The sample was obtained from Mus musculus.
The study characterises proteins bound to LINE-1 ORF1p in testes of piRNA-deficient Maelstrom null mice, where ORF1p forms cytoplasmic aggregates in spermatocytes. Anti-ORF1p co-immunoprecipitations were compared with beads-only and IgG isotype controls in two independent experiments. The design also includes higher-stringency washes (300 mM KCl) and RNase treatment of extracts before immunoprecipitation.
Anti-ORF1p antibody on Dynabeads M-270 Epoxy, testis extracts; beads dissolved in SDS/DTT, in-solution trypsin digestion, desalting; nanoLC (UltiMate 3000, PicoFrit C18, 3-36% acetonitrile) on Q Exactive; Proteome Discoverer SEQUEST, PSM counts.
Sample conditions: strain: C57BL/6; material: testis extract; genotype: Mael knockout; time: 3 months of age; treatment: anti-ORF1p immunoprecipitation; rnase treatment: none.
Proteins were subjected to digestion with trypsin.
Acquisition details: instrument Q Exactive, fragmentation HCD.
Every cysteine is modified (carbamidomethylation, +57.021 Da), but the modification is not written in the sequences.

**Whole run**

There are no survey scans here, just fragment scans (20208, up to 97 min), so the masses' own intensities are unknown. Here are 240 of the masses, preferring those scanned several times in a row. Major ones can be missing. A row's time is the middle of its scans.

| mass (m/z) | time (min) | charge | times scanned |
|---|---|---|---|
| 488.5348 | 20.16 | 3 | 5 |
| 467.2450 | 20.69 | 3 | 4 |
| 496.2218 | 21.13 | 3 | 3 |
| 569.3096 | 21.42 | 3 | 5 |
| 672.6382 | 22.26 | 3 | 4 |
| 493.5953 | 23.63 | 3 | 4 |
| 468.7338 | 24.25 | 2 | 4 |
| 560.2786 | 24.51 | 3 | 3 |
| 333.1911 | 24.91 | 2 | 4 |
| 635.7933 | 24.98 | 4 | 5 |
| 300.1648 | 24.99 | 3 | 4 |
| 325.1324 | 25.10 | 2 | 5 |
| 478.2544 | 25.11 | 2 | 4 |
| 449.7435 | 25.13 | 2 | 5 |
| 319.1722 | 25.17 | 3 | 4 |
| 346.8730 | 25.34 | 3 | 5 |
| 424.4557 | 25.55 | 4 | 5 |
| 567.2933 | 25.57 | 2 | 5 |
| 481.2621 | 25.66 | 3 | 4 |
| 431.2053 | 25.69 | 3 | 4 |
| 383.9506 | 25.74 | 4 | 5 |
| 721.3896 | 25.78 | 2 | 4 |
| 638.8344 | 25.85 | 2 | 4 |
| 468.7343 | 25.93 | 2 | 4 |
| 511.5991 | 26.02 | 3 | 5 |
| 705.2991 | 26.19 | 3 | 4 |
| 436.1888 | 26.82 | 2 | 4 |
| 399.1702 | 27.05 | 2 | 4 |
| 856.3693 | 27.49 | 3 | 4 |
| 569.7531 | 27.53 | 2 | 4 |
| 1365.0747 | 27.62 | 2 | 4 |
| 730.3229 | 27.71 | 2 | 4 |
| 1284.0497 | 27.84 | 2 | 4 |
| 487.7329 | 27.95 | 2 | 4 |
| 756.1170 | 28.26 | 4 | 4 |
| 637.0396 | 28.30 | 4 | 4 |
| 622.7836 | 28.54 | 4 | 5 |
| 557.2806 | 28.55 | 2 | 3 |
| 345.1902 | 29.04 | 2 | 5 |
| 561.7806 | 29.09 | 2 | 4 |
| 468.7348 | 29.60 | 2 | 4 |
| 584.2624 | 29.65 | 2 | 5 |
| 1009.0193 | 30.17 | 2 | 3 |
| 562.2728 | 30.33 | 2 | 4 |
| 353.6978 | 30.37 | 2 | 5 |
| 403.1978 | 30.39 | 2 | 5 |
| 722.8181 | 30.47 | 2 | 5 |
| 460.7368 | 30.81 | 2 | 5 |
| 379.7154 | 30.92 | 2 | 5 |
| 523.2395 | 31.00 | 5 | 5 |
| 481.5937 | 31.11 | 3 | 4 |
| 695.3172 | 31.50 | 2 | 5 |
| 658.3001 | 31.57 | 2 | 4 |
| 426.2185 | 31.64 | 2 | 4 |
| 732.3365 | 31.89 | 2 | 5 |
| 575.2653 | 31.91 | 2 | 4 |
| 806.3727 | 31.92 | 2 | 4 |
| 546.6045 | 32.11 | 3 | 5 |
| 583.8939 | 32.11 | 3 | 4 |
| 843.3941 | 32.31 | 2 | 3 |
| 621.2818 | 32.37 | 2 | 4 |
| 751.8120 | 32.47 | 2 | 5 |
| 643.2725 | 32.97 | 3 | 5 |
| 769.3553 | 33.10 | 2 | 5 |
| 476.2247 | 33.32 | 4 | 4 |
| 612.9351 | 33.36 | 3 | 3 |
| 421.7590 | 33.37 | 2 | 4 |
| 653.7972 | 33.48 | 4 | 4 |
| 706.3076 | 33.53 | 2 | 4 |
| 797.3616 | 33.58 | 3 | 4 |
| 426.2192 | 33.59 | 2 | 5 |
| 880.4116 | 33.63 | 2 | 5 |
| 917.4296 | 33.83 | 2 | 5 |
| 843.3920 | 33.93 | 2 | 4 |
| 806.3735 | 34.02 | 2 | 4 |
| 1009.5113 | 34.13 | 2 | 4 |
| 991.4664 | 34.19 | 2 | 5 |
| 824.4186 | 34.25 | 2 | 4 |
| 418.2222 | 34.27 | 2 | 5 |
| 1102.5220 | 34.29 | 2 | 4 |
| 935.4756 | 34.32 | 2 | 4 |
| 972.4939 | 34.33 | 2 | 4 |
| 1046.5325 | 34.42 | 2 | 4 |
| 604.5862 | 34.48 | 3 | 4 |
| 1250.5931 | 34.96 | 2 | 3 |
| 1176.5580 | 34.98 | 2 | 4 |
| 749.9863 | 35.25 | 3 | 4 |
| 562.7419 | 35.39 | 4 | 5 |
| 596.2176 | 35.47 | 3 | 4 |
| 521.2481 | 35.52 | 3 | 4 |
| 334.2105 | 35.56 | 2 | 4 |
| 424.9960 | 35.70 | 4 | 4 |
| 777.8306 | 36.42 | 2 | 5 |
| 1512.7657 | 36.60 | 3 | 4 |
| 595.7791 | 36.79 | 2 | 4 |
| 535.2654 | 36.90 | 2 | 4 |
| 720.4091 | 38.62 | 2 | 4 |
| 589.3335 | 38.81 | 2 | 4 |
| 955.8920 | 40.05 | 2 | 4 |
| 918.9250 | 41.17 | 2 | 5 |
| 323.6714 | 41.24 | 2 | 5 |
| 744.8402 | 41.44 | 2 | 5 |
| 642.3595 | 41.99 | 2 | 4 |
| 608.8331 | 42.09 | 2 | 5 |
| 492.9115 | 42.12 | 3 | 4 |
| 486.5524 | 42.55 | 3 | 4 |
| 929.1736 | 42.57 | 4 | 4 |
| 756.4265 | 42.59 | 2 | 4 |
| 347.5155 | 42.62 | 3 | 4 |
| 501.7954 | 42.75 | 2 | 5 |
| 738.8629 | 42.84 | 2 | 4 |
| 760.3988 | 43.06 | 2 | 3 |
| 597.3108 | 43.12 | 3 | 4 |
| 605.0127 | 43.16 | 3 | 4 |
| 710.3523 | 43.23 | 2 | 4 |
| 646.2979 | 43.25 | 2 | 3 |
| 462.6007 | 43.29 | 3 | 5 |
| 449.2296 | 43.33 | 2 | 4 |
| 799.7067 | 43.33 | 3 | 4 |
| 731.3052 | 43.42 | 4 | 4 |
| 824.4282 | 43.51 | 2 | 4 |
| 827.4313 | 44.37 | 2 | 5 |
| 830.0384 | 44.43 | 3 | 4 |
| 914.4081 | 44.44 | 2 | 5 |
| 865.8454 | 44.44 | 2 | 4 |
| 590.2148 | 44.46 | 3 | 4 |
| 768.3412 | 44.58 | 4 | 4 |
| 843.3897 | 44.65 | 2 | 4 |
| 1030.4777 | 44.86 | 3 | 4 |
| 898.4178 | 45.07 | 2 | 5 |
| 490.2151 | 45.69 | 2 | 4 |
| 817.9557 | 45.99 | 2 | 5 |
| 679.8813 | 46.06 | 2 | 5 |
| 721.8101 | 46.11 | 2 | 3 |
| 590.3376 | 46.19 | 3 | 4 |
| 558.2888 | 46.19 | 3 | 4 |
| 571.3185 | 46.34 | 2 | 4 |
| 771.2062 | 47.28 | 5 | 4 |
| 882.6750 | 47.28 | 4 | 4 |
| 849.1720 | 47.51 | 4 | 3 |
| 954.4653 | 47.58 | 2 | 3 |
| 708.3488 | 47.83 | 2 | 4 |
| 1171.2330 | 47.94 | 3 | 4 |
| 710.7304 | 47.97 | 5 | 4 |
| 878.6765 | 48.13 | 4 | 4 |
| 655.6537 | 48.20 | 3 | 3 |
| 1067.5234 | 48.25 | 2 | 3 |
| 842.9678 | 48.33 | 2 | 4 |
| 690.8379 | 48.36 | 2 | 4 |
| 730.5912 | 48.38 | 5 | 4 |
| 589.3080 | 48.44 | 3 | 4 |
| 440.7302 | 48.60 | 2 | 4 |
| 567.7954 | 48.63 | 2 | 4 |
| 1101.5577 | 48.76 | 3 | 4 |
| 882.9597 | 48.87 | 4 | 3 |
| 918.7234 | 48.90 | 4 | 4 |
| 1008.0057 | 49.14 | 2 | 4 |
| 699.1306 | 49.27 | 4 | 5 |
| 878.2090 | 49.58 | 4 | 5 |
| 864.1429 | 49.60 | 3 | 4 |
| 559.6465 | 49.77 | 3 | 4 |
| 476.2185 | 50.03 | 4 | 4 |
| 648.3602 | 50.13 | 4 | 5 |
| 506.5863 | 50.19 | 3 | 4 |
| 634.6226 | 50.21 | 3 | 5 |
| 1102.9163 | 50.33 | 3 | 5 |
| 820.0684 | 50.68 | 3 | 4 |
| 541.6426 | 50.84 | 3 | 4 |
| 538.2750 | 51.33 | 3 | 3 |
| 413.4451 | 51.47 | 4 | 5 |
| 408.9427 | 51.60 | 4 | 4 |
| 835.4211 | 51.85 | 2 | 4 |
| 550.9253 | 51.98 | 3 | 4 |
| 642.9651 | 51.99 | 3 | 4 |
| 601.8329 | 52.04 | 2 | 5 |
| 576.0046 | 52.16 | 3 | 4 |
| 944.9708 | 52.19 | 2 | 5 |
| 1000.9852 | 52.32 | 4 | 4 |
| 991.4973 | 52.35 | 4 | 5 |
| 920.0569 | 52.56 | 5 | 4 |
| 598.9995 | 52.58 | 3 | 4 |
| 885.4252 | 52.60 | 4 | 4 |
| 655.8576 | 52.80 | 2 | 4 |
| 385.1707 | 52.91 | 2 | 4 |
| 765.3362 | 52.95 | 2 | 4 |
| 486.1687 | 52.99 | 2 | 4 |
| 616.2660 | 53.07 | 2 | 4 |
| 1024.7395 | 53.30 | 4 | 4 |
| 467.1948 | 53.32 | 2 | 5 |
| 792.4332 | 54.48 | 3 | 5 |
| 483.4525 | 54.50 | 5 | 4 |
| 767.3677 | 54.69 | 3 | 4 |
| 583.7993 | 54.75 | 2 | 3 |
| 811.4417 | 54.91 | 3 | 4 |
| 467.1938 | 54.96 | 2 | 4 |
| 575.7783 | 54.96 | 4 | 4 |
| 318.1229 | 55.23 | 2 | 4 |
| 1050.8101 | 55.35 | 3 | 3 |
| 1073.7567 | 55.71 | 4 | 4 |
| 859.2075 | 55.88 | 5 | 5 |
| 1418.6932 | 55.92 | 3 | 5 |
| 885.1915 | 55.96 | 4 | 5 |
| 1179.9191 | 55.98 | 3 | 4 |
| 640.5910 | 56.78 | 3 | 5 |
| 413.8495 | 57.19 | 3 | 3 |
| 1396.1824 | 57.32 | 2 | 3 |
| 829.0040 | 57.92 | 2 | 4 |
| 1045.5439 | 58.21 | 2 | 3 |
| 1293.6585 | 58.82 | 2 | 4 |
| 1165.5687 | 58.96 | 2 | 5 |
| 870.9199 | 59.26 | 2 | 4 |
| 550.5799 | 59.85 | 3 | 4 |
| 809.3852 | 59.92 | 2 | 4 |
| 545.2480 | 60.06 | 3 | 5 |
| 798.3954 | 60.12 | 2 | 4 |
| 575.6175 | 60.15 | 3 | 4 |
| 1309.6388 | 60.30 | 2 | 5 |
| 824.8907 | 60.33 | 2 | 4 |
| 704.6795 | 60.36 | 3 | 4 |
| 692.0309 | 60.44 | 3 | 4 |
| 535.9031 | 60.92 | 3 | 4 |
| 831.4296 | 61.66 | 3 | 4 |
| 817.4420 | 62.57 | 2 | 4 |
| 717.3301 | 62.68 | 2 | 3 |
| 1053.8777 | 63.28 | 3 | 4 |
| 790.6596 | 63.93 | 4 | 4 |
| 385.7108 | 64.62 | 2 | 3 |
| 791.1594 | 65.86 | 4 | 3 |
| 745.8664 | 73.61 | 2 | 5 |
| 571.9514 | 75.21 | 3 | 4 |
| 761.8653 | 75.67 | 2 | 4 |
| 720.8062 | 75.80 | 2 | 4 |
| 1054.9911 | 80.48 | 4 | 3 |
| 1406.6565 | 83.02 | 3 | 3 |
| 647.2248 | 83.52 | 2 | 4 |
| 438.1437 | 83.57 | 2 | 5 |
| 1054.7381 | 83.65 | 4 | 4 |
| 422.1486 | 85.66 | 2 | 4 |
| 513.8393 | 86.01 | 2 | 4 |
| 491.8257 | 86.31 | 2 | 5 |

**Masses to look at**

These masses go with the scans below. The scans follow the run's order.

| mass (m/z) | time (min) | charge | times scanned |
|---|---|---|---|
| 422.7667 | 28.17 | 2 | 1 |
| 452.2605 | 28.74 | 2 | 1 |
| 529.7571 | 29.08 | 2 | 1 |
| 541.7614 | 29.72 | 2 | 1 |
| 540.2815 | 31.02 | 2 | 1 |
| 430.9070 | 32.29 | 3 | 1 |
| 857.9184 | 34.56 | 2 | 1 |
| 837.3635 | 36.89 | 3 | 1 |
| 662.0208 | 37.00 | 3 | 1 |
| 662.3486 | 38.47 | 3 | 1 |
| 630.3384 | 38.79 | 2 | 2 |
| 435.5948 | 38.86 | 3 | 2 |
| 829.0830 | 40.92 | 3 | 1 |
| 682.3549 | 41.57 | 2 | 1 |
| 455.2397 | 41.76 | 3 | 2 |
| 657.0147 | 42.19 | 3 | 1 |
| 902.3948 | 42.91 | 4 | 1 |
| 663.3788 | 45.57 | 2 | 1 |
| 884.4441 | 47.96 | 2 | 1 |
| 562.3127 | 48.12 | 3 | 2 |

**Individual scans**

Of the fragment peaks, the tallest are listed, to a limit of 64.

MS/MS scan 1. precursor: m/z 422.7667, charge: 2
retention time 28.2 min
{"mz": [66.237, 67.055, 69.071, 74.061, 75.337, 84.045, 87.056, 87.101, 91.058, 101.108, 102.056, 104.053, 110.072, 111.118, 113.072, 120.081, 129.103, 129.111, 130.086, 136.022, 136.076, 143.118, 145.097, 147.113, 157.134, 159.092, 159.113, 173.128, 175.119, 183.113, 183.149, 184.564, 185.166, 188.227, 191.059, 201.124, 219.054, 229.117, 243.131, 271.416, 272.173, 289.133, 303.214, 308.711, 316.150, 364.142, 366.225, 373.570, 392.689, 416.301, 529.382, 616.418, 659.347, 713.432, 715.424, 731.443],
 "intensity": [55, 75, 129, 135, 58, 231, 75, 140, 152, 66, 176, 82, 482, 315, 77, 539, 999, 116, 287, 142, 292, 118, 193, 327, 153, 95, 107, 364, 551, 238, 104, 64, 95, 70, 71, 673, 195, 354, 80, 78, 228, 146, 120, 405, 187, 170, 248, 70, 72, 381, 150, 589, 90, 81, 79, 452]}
Putative peptide: LDSLLKR
Posterior probability: 99%
Interpreted peaks: 101.108 (imm(K)), 175.119 (y1), 201.124 (a2), 229.117 (b2), 303.214 (y2), 308.711 (y5^2), 316.150 (b3), 366.225 (y6^2), 416.301 (y3), 529.382 (y4), 616.418 (y5), 713.432 (y6-H2O), 731.443 (y6)

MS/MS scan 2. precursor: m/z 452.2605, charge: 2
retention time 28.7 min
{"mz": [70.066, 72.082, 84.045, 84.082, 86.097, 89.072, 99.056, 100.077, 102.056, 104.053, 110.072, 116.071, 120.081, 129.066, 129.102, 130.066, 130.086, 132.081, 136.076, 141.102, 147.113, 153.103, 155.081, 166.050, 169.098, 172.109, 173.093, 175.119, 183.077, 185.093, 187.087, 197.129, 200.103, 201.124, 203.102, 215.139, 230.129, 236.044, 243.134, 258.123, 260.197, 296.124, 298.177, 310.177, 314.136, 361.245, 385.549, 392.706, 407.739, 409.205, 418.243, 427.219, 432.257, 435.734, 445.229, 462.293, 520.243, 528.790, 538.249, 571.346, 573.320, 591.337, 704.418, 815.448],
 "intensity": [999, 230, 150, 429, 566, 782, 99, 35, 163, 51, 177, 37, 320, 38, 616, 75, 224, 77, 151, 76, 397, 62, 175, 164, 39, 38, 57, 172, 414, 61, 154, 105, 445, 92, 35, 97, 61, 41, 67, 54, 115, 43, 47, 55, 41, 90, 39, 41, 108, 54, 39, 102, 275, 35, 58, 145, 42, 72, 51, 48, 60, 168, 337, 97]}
Putative peptide: AQLETTLK
Posterior probability: 99%
Interpreted peaks: 84.045 (imm(E-H2O)), 84.082 (imm(K-NH3)), 86.097 (imm(L/I)), 102.056 (imm(E)), 129.102 (y1-H2O), 130.086 (y1-NH3), 147.113 (y1), 172.109 (a2), 183.077 (b2-NH3), 200.103 (b2), 260.197 (y2), 361.245 (y3), 407.739 (y7-H2O^2), 445.229 (internal LETT), 462.293 (y4), 573.320 (y5-H2O), 591.337 (y5), 704.418 (y6), 815.448 (y7-NH3)

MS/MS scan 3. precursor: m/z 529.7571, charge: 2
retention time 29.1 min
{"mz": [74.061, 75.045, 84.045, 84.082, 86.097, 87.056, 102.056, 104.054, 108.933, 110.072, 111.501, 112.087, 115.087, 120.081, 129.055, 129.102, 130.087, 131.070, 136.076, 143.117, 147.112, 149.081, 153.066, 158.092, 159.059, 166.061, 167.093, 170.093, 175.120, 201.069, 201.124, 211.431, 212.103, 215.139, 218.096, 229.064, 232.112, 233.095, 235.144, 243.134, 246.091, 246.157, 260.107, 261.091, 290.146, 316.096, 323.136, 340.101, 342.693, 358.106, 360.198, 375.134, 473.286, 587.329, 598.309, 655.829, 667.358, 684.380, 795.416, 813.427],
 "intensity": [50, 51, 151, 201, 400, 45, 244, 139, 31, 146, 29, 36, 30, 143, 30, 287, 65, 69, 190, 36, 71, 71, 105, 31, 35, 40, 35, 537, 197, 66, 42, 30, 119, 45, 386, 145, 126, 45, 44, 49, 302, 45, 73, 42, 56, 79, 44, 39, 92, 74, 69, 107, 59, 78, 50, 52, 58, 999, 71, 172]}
Putative peptide: NMEPNINAR
Posterior probability: 99%
Interpreted peaks: 84.045 (imm(E-H2O)), 86.097 (imm(L/I)), 87.056 (a1), 102.056 (imm(E)), 104.054 (imm(M)), 112.087 (imm(R-NH3)), 158.092 (y1-NH3), 175.120 (y1), 212.103 (internal PN), 218.096 (a2), 229.064 (b2-NH3), 233.095 (internal ME-CO), 246.091 (b2), 246.157 (y2), 261.091 (internal ME), 342.693 (y6^2), 358.106 (b3-NH3), 360.198 (y3), 375.134 (b3), 473.286 (y4), 587.329 (y5), 667.358 (y6-NH3), 684.380 (y6), 795.416 (y7-H2O), 813.427 (y7)

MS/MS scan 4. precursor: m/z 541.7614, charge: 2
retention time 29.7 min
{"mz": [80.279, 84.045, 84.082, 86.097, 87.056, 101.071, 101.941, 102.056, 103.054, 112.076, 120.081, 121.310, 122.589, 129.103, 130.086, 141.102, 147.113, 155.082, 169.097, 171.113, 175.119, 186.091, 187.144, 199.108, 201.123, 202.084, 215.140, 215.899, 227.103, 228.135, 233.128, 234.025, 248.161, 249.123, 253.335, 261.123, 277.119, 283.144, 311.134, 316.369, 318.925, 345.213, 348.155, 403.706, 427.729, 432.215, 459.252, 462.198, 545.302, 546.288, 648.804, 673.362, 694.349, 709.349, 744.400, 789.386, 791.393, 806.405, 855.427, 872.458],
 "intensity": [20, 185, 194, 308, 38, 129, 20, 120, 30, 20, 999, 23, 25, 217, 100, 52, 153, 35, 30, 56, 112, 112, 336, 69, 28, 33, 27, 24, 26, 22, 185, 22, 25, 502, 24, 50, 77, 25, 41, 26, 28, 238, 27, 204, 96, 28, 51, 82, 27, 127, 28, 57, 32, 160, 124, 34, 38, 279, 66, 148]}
Putative peptide: FEPYSNPTK
Posterior probability: 99%
Interpreted peaks: 84.045 (imm(E-H2O)), 84.082 (imm(K-NH3)), 87.056 (imm(N)), 102.056 (imm(E)), 120.081 (imm(F)), 129.103 (y1-H2O), 130.086 (y1-NH3), 147.113 (y1), 171.113 (internal PT-CO), 199.108 (internal PT), 202.084 (internal SN), 227.103 (internal EP), 233.128 (internal PY-CO), 248.161 (y2), 249.123 (a2), 261.123 (internal PY), 277.119 (b2), 345.213 (y3), 348.155 (internal PYS), 403.706 (y7^2), 459.252 (y4), 462.198 (internal PYSN), 546.288 (y5), 709.349 (y6), 789.386 (y7-NH3), 806.405 (y7)

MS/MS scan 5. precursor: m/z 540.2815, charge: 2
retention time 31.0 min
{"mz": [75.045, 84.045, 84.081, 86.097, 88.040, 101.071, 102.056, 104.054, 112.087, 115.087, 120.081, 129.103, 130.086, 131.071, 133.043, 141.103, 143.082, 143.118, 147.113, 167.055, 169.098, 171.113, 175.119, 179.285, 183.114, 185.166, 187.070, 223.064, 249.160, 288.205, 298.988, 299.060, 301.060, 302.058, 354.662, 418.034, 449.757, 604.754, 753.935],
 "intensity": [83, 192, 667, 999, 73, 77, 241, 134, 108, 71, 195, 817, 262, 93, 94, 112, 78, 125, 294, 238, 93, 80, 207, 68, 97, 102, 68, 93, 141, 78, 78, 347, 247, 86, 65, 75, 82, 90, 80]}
Putative peptide: unassigned

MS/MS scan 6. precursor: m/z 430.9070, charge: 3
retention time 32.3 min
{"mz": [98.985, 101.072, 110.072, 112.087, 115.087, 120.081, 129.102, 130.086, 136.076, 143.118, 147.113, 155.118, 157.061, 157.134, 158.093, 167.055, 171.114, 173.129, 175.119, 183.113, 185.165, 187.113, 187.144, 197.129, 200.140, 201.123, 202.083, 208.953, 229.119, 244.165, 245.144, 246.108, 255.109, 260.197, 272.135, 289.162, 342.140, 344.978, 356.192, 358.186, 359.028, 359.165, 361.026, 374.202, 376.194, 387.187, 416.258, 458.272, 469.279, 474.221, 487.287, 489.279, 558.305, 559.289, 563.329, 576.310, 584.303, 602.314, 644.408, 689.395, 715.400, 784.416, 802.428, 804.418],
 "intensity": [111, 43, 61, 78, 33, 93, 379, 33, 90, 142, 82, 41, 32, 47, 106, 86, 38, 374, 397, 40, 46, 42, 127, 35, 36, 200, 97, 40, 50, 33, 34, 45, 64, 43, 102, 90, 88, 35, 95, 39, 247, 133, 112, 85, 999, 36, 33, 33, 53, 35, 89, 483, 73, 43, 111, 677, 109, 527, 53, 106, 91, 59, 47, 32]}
Putative peptide: KSGTIDLSISNR
Posterior probability: 99%
Interpreted peaks: 112.087 (imm(R-NH3)), 158.093 (y1-NH3), 173.129 (internal LS-CO), 175.119 (y1), 183.113 (internal LS-H2O), 201.123 (internal LS), 202.083 (internal SN), 229.119 (internal ID), 245.144 (y4^2), 246.108 (internal SGT), 272.135 (y2-NH3), 289.162 (y2), 356.192 (b4-H2O), 358.186 (y3-H2O), 359.165 (y3-NH3), 374.202 (b4), 376.194 (y3), 387.187 (internal GTID), 469.279 (b5-H2O), 487.287 (b5), 489.279 (y4), 558.305 (y5-H2O), 559.289 (y5-NH3), 576.310 (y5), 584.303 (b6-H2O), 602.314 (b6), 689.395 (y6), 715.400 (b7), 784.416 (b8-H2O), 802.428 (b8), 804.418 (y7)

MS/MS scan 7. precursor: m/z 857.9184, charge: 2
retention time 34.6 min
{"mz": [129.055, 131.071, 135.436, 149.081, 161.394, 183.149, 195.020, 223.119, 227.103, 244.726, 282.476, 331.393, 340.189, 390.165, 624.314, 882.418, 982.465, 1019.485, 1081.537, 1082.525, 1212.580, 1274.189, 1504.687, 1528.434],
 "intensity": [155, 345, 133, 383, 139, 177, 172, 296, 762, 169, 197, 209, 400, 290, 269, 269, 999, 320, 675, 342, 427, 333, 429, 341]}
Putative peptide: LPEYMVTQESGPAHR
Posterior probability: 90%
Interpreted peaks: 183.149 (a2), 227.103 (internal PE), 340.189 (b3), 390.165 (internal PEY), 624.314 (y6), 982.465 (y9), 1081.537 (y10), 1212.580 (y11), 1504.687 (y13)

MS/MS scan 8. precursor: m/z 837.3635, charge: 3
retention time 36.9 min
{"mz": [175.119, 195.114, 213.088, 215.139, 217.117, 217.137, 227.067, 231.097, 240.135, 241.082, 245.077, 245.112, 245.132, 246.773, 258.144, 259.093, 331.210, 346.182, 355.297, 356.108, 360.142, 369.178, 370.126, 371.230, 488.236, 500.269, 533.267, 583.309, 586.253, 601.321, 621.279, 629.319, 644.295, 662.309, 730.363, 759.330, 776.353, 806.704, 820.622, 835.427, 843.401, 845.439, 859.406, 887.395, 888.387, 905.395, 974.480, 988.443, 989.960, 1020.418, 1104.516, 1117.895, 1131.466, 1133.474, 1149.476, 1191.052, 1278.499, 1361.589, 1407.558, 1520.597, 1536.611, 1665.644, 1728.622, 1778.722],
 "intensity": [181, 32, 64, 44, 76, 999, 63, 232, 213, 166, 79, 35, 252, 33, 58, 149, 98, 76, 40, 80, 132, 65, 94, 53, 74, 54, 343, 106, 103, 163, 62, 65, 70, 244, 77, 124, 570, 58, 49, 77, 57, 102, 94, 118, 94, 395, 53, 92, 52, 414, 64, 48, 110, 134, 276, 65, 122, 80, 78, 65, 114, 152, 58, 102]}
Putative peptide: MLTEEKIEEEEEDENEDSGVR
Posterior probability: 99%
Interpreted peaks: 175.119 (y1), 213.088 (internal TE-H2O), 215.139 (internal LT), 217.137 (a2), 227.067 (internal ED-H2O), 231.097 (internal TE), 240.135 (internal EK-H2O), 241.082 (internal EE-H2O), 245.077 (internal ED), 245.132 (b2), 258.144 (internal EK), 259.093 (internal EE), 331.210 (y3), 346.182 (b3), 360.142 (internal TEE), 371.230 (internal EKI), 488.236 (internal TEEK), 500.269 (internal EEKI), 533.267 (y5), 586.253 (b5-H2O), 644.295 (y6-H2O), 662.309 (y6), 759.330 (y7-NH3), 776.353 (y7), 845.439 (b7), 887.395 (y8-H2O), 888.387 (y8-NH3), 905.395 (y8), 974.480 (b8), 1020.418 (y9), 1131.466 (y10-H2O), 1133.474 (y19^2), 1149.476 (y10), 1278.499 (y11), 1361.589 (b11), 1407.558 (y12), 1536.611 (y13), 1665.644 (y14), 1778.722 (y15)

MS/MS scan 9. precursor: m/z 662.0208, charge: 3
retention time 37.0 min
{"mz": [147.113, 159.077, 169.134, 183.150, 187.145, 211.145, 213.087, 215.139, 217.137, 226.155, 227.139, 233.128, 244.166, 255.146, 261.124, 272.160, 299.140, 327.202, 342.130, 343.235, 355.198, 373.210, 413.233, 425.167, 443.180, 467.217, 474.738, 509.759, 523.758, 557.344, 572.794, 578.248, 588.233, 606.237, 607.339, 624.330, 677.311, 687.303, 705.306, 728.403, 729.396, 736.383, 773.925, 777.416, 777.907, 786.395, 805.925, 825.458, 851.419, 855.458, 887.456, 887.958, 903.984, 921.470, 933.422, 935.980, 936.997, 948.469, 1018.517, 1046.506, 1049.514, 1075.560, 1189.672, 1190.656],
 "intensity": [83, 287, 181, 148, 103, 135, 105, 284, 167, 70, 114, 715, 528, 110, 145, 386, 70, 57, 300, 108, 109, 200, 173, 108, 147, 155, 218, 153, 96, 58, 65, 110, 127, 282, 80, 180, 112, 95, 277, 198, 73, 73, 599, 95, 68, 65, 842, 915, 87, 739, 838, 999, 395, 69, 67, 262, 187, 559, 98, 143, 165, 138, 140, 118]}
Putative peptide: IPYGGSRPM(+15.99)AIPGNATIPR
Posterior probability: 90%
Interpreted peaks: 183.150 (a2), 211.145 (b2), 255.146 (y2-NH3), 413.233 (y8^2), 523.758 (b10^2), 557.344 (y5), 728.403 (y7), 773.925 (y16-CH4SO^2), 777.416 (y15^2), 805.925 (y16^2), 825.458 (y8), 855.458 (y17-CH4SO^2), 887.456 (y17^2), 887.958 (y17^2 13C), 903.984 (y18-CH4SO^2), 935.980 (y18^2), 1018.517 (a10), 1046.506 (b10), 1189.672 (y12-CH4SO)

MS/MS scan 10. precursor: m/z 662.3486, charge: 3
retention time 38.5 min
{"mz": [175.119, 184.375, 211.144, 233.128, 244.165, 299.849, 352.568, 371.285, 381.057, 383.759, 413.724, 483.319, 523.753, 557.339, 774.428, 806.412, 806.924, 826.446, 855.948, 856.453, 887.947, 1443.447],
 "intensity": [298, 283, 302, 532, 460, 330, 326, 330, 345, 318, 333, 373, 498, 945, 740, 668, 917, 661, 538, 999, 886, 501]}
Compared with scan 9, this peptide measures about 0.98 Da heavier. The peaks in common include that scan's b2, b10^2 and y5. Moved by the same mass, divided by the ion's charge: scan 9's y8 to 826.446, y8^2 to 413.724, y16^2 to 806.412, y17^2 to 887.947.
Putative peptide: IPYGGSRPM(+15.99)AIPGN(+0.98)ATIPR
Posterior probability: 85%
Interpreted peaks: 175.119 (y1), 211.144 (b2), 413.724 (y8^2), 523.753 (b10^2), 557.339 (y5), 806.412 (y16^2), 826.446 (y8), 855.948 (y17-CH4SO^2), 856.453 (y17-CH4SO^2 13C), 887.947 (y17^2)

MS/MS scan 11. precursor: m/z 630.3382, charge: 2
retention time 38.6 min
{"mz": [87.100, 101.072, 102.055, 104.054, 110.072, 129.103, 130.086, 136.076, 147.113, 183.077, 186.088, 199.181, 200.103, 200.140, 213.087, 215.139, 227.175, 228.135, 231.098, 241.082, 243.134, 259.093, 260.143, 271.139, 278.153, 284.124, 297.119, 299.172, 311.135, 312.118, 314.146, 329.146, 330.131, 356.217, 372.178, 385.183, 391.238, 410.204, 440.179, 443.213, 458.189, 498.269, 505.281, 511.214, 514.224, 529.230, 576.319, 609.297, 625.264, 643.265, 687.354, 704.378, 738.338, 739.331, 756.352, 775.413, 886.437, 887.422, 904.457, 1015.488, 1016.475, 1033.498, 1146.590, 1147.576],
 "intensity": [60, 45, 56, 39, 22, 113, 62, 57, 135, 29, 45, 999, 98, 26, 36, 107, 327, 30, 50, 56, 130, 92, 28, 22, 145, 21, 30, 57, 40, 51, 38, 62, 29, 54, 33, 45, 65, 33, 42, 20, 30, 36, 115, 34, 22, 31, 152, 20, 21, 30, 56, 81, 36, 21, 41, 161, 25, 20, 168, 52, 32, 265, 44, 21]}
Putative peptide: LLEEAQANIMK
Posterior probability: 99%
Interpreted peaks: 101.072 (imm(Q)), 102.055 (imm(E)), 104.054 (imm(M)), 129.103 (y1-H2O), 130.086 (y1-NH3), 147.113 (y1), 186.088 (internal AN), 199.181 (a2), 200.103 (internal AQ), 200.140 (internal NI-CO), 215.139 (internal LE-CO), 227.175 (b2), 228.135 (internal NI), 231.098 (internal EE-CO), 241.082 (internal EE-H2O), 243.134 (internal LE), 259.093 (internal EE), 260.143 (y2-H2O), 271.139 (internal AQA), 278.153 (y2), 299.172 (internal ANI), 311.135 (internal EAQ-H2O), 312.118 (internal EEA-H2O), 314.146 (internal QAN), 329.146 (internal EAQ), 330.131 (internal EEA), 356.217 (b3), 372.178 (internal LEE), 385.183 (internal AQAN), 391.238 (y3), 443.213 (internal LEEA), 458.189 (internal EEAQ), 505.281 (y4), 576.319 (y5), 687.354 (y6-NH3), 704.378 (y6), 775.413 (y7), 886.437 (y8-H2O), 887.422 (y8-NH3), 904.457 (y8), 1015.488 (y9-H2O), 1016.475 (y9-NH3), 1033.498 (y9), 1146.590 (y10)

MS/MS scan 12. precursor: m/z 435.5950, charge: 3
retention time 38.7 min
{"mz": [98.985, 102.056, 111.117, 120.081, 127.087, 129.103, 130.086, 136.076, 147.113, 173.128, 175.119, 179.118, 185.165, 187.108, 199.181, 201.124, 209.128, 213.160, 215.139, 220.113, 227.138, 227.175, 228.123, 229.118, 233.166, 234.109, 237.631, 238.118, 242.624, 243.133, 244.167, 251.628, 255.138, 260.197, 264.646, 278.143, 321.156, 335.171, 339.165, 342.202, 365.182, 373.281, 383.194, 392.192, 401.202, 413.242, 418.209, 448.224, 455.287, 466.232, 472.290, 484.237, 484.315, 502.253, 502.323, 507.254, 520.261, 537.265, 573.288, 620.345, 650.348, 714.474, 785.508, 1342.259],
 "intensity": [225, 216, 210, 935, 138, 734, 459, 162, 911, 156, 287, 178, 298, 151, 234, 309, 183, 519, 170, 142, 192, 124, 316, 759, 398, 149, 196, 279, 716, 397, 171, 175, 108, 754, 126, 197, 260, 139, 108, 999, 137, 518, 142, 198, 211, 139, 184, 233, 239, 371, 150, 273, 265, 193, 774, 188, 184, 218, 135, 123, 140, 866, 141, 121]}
Putative peptide: no reliable match

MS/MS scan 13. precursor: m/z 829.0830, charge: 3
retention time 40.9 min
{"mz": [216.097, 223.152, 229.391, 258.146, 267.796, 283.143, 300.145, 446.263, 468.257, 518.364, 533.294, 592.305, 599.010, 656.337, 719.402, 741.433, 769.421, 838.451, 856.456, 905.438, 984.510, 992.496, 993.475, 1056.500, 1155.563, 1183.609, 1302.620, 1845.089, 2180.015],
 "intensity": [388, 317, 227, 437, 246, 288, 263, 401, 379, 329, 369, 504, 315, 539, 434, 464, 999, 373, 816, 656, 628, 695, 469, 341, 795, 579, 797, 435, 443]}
Putative peptide: RPVDTSISQQAFYSGESVSAVEK
Posterior probability: 99%
Interpreted peaks: 216.097 (internal SQ), 258.146 (y2-H2O), 446.263 (y4), 468.257 (b4), 533.294 (y5), 592.305 (b11^2), 656.337 (b6), 719.402 (y7), 769.421 (b7), 838.451 (b8-H2O), 856.456 (b8), 984.510 (b9), 992.496 (y10), 1155.563 (y11), 1183.609 (b11), 1302.620 (y12)

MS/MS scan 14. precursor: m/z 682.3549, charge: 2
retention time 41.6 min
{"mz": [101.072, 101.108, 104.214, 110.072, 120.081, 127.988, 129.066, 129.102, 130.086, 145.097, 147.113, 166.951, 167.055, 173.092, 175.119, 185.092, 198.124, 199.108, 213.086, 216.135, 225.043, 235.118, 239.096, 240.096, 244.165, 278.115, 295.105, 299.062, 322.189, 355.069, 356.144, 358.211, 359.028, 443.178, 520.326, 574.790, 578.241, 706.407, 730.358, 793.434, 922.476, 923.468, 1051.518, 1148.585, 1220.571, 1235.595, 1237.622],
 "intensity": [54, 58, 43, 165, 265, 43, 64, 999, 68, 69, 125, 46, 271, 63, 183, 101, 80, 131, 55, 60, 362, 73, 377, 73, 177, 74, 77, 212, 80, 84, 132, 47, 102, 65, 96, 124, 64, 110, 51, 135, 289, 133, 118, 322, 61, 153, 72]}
Putative peptide: KSPEESWVVFR
Posterior probability: 99%
Interpreted peaks: 101.108 (a1), 120.081 (imm(F)), 175.119 (y1), 198.124 (b2-H2O), 199.108 (b2-NH3), 216.135 (b2), 322.189 (y2), 356.144 (internal PEE), 443.178 (internal SPEE), 520.326 (y4), 574.790 (y9^2), 706.407 (y5), 793.434 (y6), 922.476 (y7), 1051.518 (y8), 1148.585 (y9), 1235.595 (y10)

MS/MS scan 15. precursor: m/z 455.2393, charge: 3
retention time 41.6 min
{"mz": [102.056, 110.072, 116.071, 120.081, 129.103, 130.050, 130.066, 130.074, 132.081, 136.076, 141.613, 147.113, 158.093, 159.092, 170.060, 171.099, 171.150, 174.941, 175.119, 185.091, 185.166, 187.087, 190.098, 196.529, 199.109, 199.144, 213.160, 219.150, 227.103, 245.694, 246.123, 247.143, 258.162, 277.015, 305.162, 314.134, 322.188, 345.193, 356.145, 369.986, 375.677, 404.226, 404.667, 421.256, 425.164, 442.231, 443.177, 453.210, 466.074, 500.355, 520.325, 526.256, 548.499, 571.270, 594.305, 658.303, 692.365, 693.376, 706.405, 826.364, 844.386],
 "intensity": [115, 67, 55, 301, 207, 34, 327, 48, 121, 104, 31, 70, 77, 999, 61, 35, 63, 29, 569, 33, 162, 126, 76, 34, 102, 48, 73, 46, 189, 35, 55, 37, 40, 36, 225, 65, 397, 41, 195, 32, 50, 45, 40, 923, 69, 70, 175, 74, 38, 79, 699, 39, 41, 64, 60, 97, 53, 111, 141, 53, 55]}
The same neutral mass as scan 14, at another charge and at about the same time. Recurring here: scan 14's y1, y2, y4 and y5.
Putative peptide: KSPEESWVVFR
Posterior probability: 99%
Interpreted peaks: 102.056 (imm(E)), 120.081 (imm(F)), 158.093 (y1-NH3), 159.092 (imm(W)), 171.150 (internal VV-CO), 175.119 (y1), 185.091 (internal SP), 199.109 (b2-NH3), 199.144 (internal VV), 219.150 (internal VF-CO), 227.103 (internal PE), 247.143 (internal VF), 305.162 (y2-NH3), 314.134 (internal SPE), 322.188 (y2), 345.193 (y5-NH3^2), 356.145 (internal PEE), 404.226 (y3-NH3), 421.256 (y3), 442.231 (b4), 443.177 (internal SPEE), 520.325 (y4), 571.270 (b5), 658.303 (b6), 706.405 (y5), 826.364 (b7-H2O), 844.386 (b7)

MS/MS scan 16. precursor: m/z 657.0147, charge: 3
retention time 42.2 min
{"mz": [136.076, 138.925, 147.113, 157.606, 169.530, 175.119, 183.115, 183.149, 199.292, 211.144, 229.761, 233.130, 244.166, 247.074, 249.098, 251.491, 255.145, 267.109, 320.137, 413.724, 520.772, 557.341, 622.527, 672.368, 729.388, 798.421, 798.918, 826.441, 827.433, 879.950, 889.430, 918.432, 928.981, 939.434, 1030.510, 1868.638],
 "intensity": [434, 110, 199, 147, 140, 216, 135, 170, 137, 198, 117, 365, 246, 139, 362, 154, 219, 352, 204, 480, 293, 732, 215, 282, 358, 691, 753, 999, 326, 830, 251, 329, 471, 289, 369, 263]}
Relative to scan 10, the neutral mass is about 16.00 Da lighter. The peaks in common include that scan's b2, y1, y5, y8 and y8^2. Moved by the same mass, divided by the ion's charge: scan 10's y16^2 to 798.421, y17^2 to 879.950.
Putative peptide: IPYGGSRPMAIPGN(+0.98)ATIPR
Posterior probability: 90%
Interpreted peaks: 136.076 (imm(Y)), 175.119 (y1), 183.149 (a2), 211.144 (b2), 255.145 (y2-NH3), 413.724 (y8^2), 557.341 (y5), 672.368 (y6), 729.388 (y7), 798.421 (y16^2), 798.918 (y16^2 13C), 826.441 (y8), 879.950 (y17^2), 1030.510 (b10)

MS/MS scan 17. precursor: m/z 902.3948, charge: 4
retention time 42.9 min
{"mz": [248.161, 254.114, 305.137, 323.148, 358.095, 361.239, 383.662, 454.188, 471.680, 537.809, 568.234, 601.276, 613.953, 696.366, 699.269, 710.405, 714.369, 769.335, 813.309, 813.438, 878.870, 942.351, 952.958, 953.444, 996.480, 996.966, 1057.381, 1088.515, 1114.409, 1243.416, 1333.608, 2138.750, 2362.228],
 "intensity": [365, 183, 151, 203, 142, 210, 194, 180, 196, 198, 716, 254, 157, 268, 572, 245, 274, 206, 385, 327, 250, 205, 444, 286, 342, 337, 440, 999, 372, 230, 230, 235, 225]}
Putative peptide: HANMNMNEDGESTPSSPSEEHTATDNIAFMITK
Posterior probability: 90%
Interpreted peaks: 248.161 (y2), 305.137 (b3-H2O), 323.148 (b3), 361.239 (y3), 454.188 (b4), 471.680 (b8^2), 568.234 (b5), 699.269 (b6), 710.405 (y6), 813.309 (b7), 942.351 (b8), 952.958 (y17^2), 996.480 (y18^2), 1057.381 (b9), 1088.515 (y20^2), 1114.409 (b10)

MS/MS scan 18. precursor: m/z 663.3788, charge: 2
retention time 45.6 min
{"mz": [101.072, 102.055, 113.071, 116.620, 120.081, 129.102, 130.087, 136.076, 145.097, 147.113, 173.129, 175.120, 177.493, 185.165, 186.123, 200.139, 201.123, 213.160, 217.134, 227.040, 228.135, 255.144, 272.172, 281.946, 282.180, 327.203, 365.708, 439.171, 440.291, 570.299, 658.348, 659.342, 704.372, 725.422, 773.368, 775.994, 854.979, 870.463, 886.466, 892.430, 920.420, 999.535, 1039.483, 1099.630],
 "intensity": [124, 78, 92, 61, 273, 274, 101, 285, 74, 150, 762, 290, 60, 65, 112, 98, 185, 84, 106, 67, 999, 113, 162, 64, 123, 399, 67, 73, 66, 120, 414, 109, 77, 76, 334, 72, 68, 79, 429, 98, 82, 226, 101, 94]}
Putative peptide: LNVLLDGTEVPR
Posterior probability: 99%
Interpreted peaks: 102.055 (imm(E)), 175.120 (y1), 185.165 (internal VL-CO), 200.139 (a2), 213.160 (internal VL), 228.135 (b2), 255.144 (y2-NH3), 272.172 (y2), 327.203 (b3), 440.291 (b4), 658.348 (y6), 725.422 (b7), 773.368 (y7), 886.466 (y8), 999.535 (y9)

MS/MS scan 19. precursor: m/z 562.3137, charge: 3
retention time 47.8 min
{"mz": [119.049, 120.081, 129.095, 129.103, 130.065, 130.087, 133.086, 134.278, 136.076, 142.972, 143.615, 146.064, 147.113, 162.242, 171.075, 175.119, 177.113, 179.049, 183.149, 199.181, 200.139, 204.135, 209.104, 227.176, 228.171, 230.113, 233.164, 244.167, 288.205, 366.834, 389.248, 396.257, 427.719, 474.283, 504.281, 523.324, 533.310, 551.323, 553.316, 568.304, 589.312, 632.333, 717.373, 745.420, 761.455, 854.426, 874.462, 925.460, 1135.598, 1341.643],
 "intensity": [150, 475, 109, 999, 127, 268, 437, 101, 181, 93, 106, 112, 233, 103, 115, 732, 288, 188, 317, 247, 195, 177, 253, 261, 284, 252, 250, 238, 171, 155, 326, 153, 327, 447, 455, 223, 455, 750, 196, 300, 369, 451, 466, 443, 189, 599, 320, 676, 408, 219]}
Putative peptide: ILTQNIQEIQDTIR
Posterior probability: 99%
Interpreted peaks: 175.119 (y1), 199.181 (a2), 227.176 (b2), 288.205 (y2), 389.248 (y3), 504.281 (y4), 632.333 (y5), 745.420 (y6), 874.462 (y7)

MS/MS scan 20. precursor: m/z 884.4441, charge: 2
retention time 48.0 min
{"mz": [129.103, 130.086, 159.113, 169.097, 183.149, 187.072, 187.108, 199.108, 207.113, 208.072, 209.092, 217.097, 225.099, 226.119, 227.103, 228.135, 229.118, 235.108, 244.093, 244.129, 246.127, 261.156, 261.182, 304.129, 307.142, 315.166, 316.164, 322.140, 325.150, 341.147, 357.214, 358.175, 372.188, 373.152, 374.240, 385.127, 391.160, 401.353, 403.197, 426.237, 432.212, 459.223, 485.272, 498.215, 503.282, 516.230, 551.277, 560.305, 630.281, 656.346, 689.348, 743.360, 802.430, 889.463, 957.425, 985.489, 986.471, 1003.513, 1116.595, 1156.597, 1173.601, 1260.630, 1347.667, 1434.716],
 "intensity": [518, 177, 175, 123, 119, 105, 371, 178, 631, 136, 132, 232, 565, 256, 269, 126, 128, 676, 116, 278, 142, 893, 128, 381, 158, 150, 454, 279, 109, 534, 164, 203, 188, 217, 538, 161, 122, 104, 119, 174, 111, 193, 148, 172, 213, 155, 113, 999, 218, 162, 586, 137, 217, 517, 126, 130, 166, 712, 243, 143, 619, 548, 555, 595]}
Putative peptide: VSFSSSGLNSLEGEINK
Posterior probability: 99%
Interpreted peaks: 129.103 (y1-H2O), 130.086 (y1-NH3), 159.113 (a2), 169.097 (b2-H2O), 187.072 (internal EG), 187.108 (b2), 207.113 (internal SF-CO), 217.097 (internal SF-H2O), 228.135 (internal LN), 235.108 (internal SF), 244.129 (y2-NH3), 261.156 (y2), 304.129 (internal SFS-H2O), 315.166 (internal LNS), 316.164 (b3-H2O), 322.140 (internal SFS), 357.214 (y3-NH3), 372.188 (internal SGLN), 374.240 (y3), 403.197 (b4-H2O), 485.272 (y4-H2O), 503.282 (y4), 560.305 (y5), 689.348 (y6), 802.430 (y7), 889.463 (y8), 985.489 (y9-H2O), 986.471 (y9-NH3), 1003.513 (y9), 1116.595 (y10), 1156.597 (y11-NH3), 1173.601 (y11), 1260.630 (y12), 1347.667 (y13), 1434.716 (y14)

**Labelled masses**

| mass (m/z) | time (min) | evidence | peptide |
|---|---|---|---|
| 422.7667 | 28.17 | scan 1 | LDSLLKR |
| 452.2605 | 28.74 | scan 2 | AQLETTLK |
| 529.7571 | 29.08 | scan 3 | NMEPNINAR |
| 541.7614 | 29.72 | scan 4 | FEPYSNPTK |
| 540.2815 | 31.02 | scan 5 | not assigned |
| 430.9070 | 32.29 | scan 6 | KSGTIDLSISNR |
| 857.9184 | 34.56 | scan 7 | LPEYMVTQESGPAHR |
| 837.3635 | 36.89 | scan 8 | MLTEEKIEEEEEDENEDSGVR |
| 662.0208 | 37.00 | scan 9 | IPYGGSRPM(+15.99)AIPGNATIPR |
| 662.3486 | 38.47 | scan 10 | IPYGGSRPM(+15.99)AIPGN(+0.98)ATIPR |
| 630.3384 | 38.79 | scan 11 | LLEEAQANIMK |
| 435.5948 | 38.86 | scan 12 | not assigned |
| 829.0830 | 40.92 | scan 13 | RPVDTSISQQAFYSGESVSAVEK |
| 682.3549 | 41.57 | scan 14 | KSPEESWVVFR |
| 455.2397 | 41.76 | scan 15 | KSPEESWVVFR |
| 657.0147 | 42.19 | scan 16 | IPYGGSRPMAIPGN(+0.98)ATIPR |
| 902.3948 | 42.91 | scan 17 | HANMNMNEDGESTPSSPSEEHTATDNIAFMITK |
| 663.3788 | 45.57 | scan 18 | LNVLLDGTEVPR |
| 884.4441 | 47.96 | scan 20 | VSFSSSGLNSLEGEINK |
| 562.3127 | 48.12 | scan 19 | ILTQNIQEIQDTIR |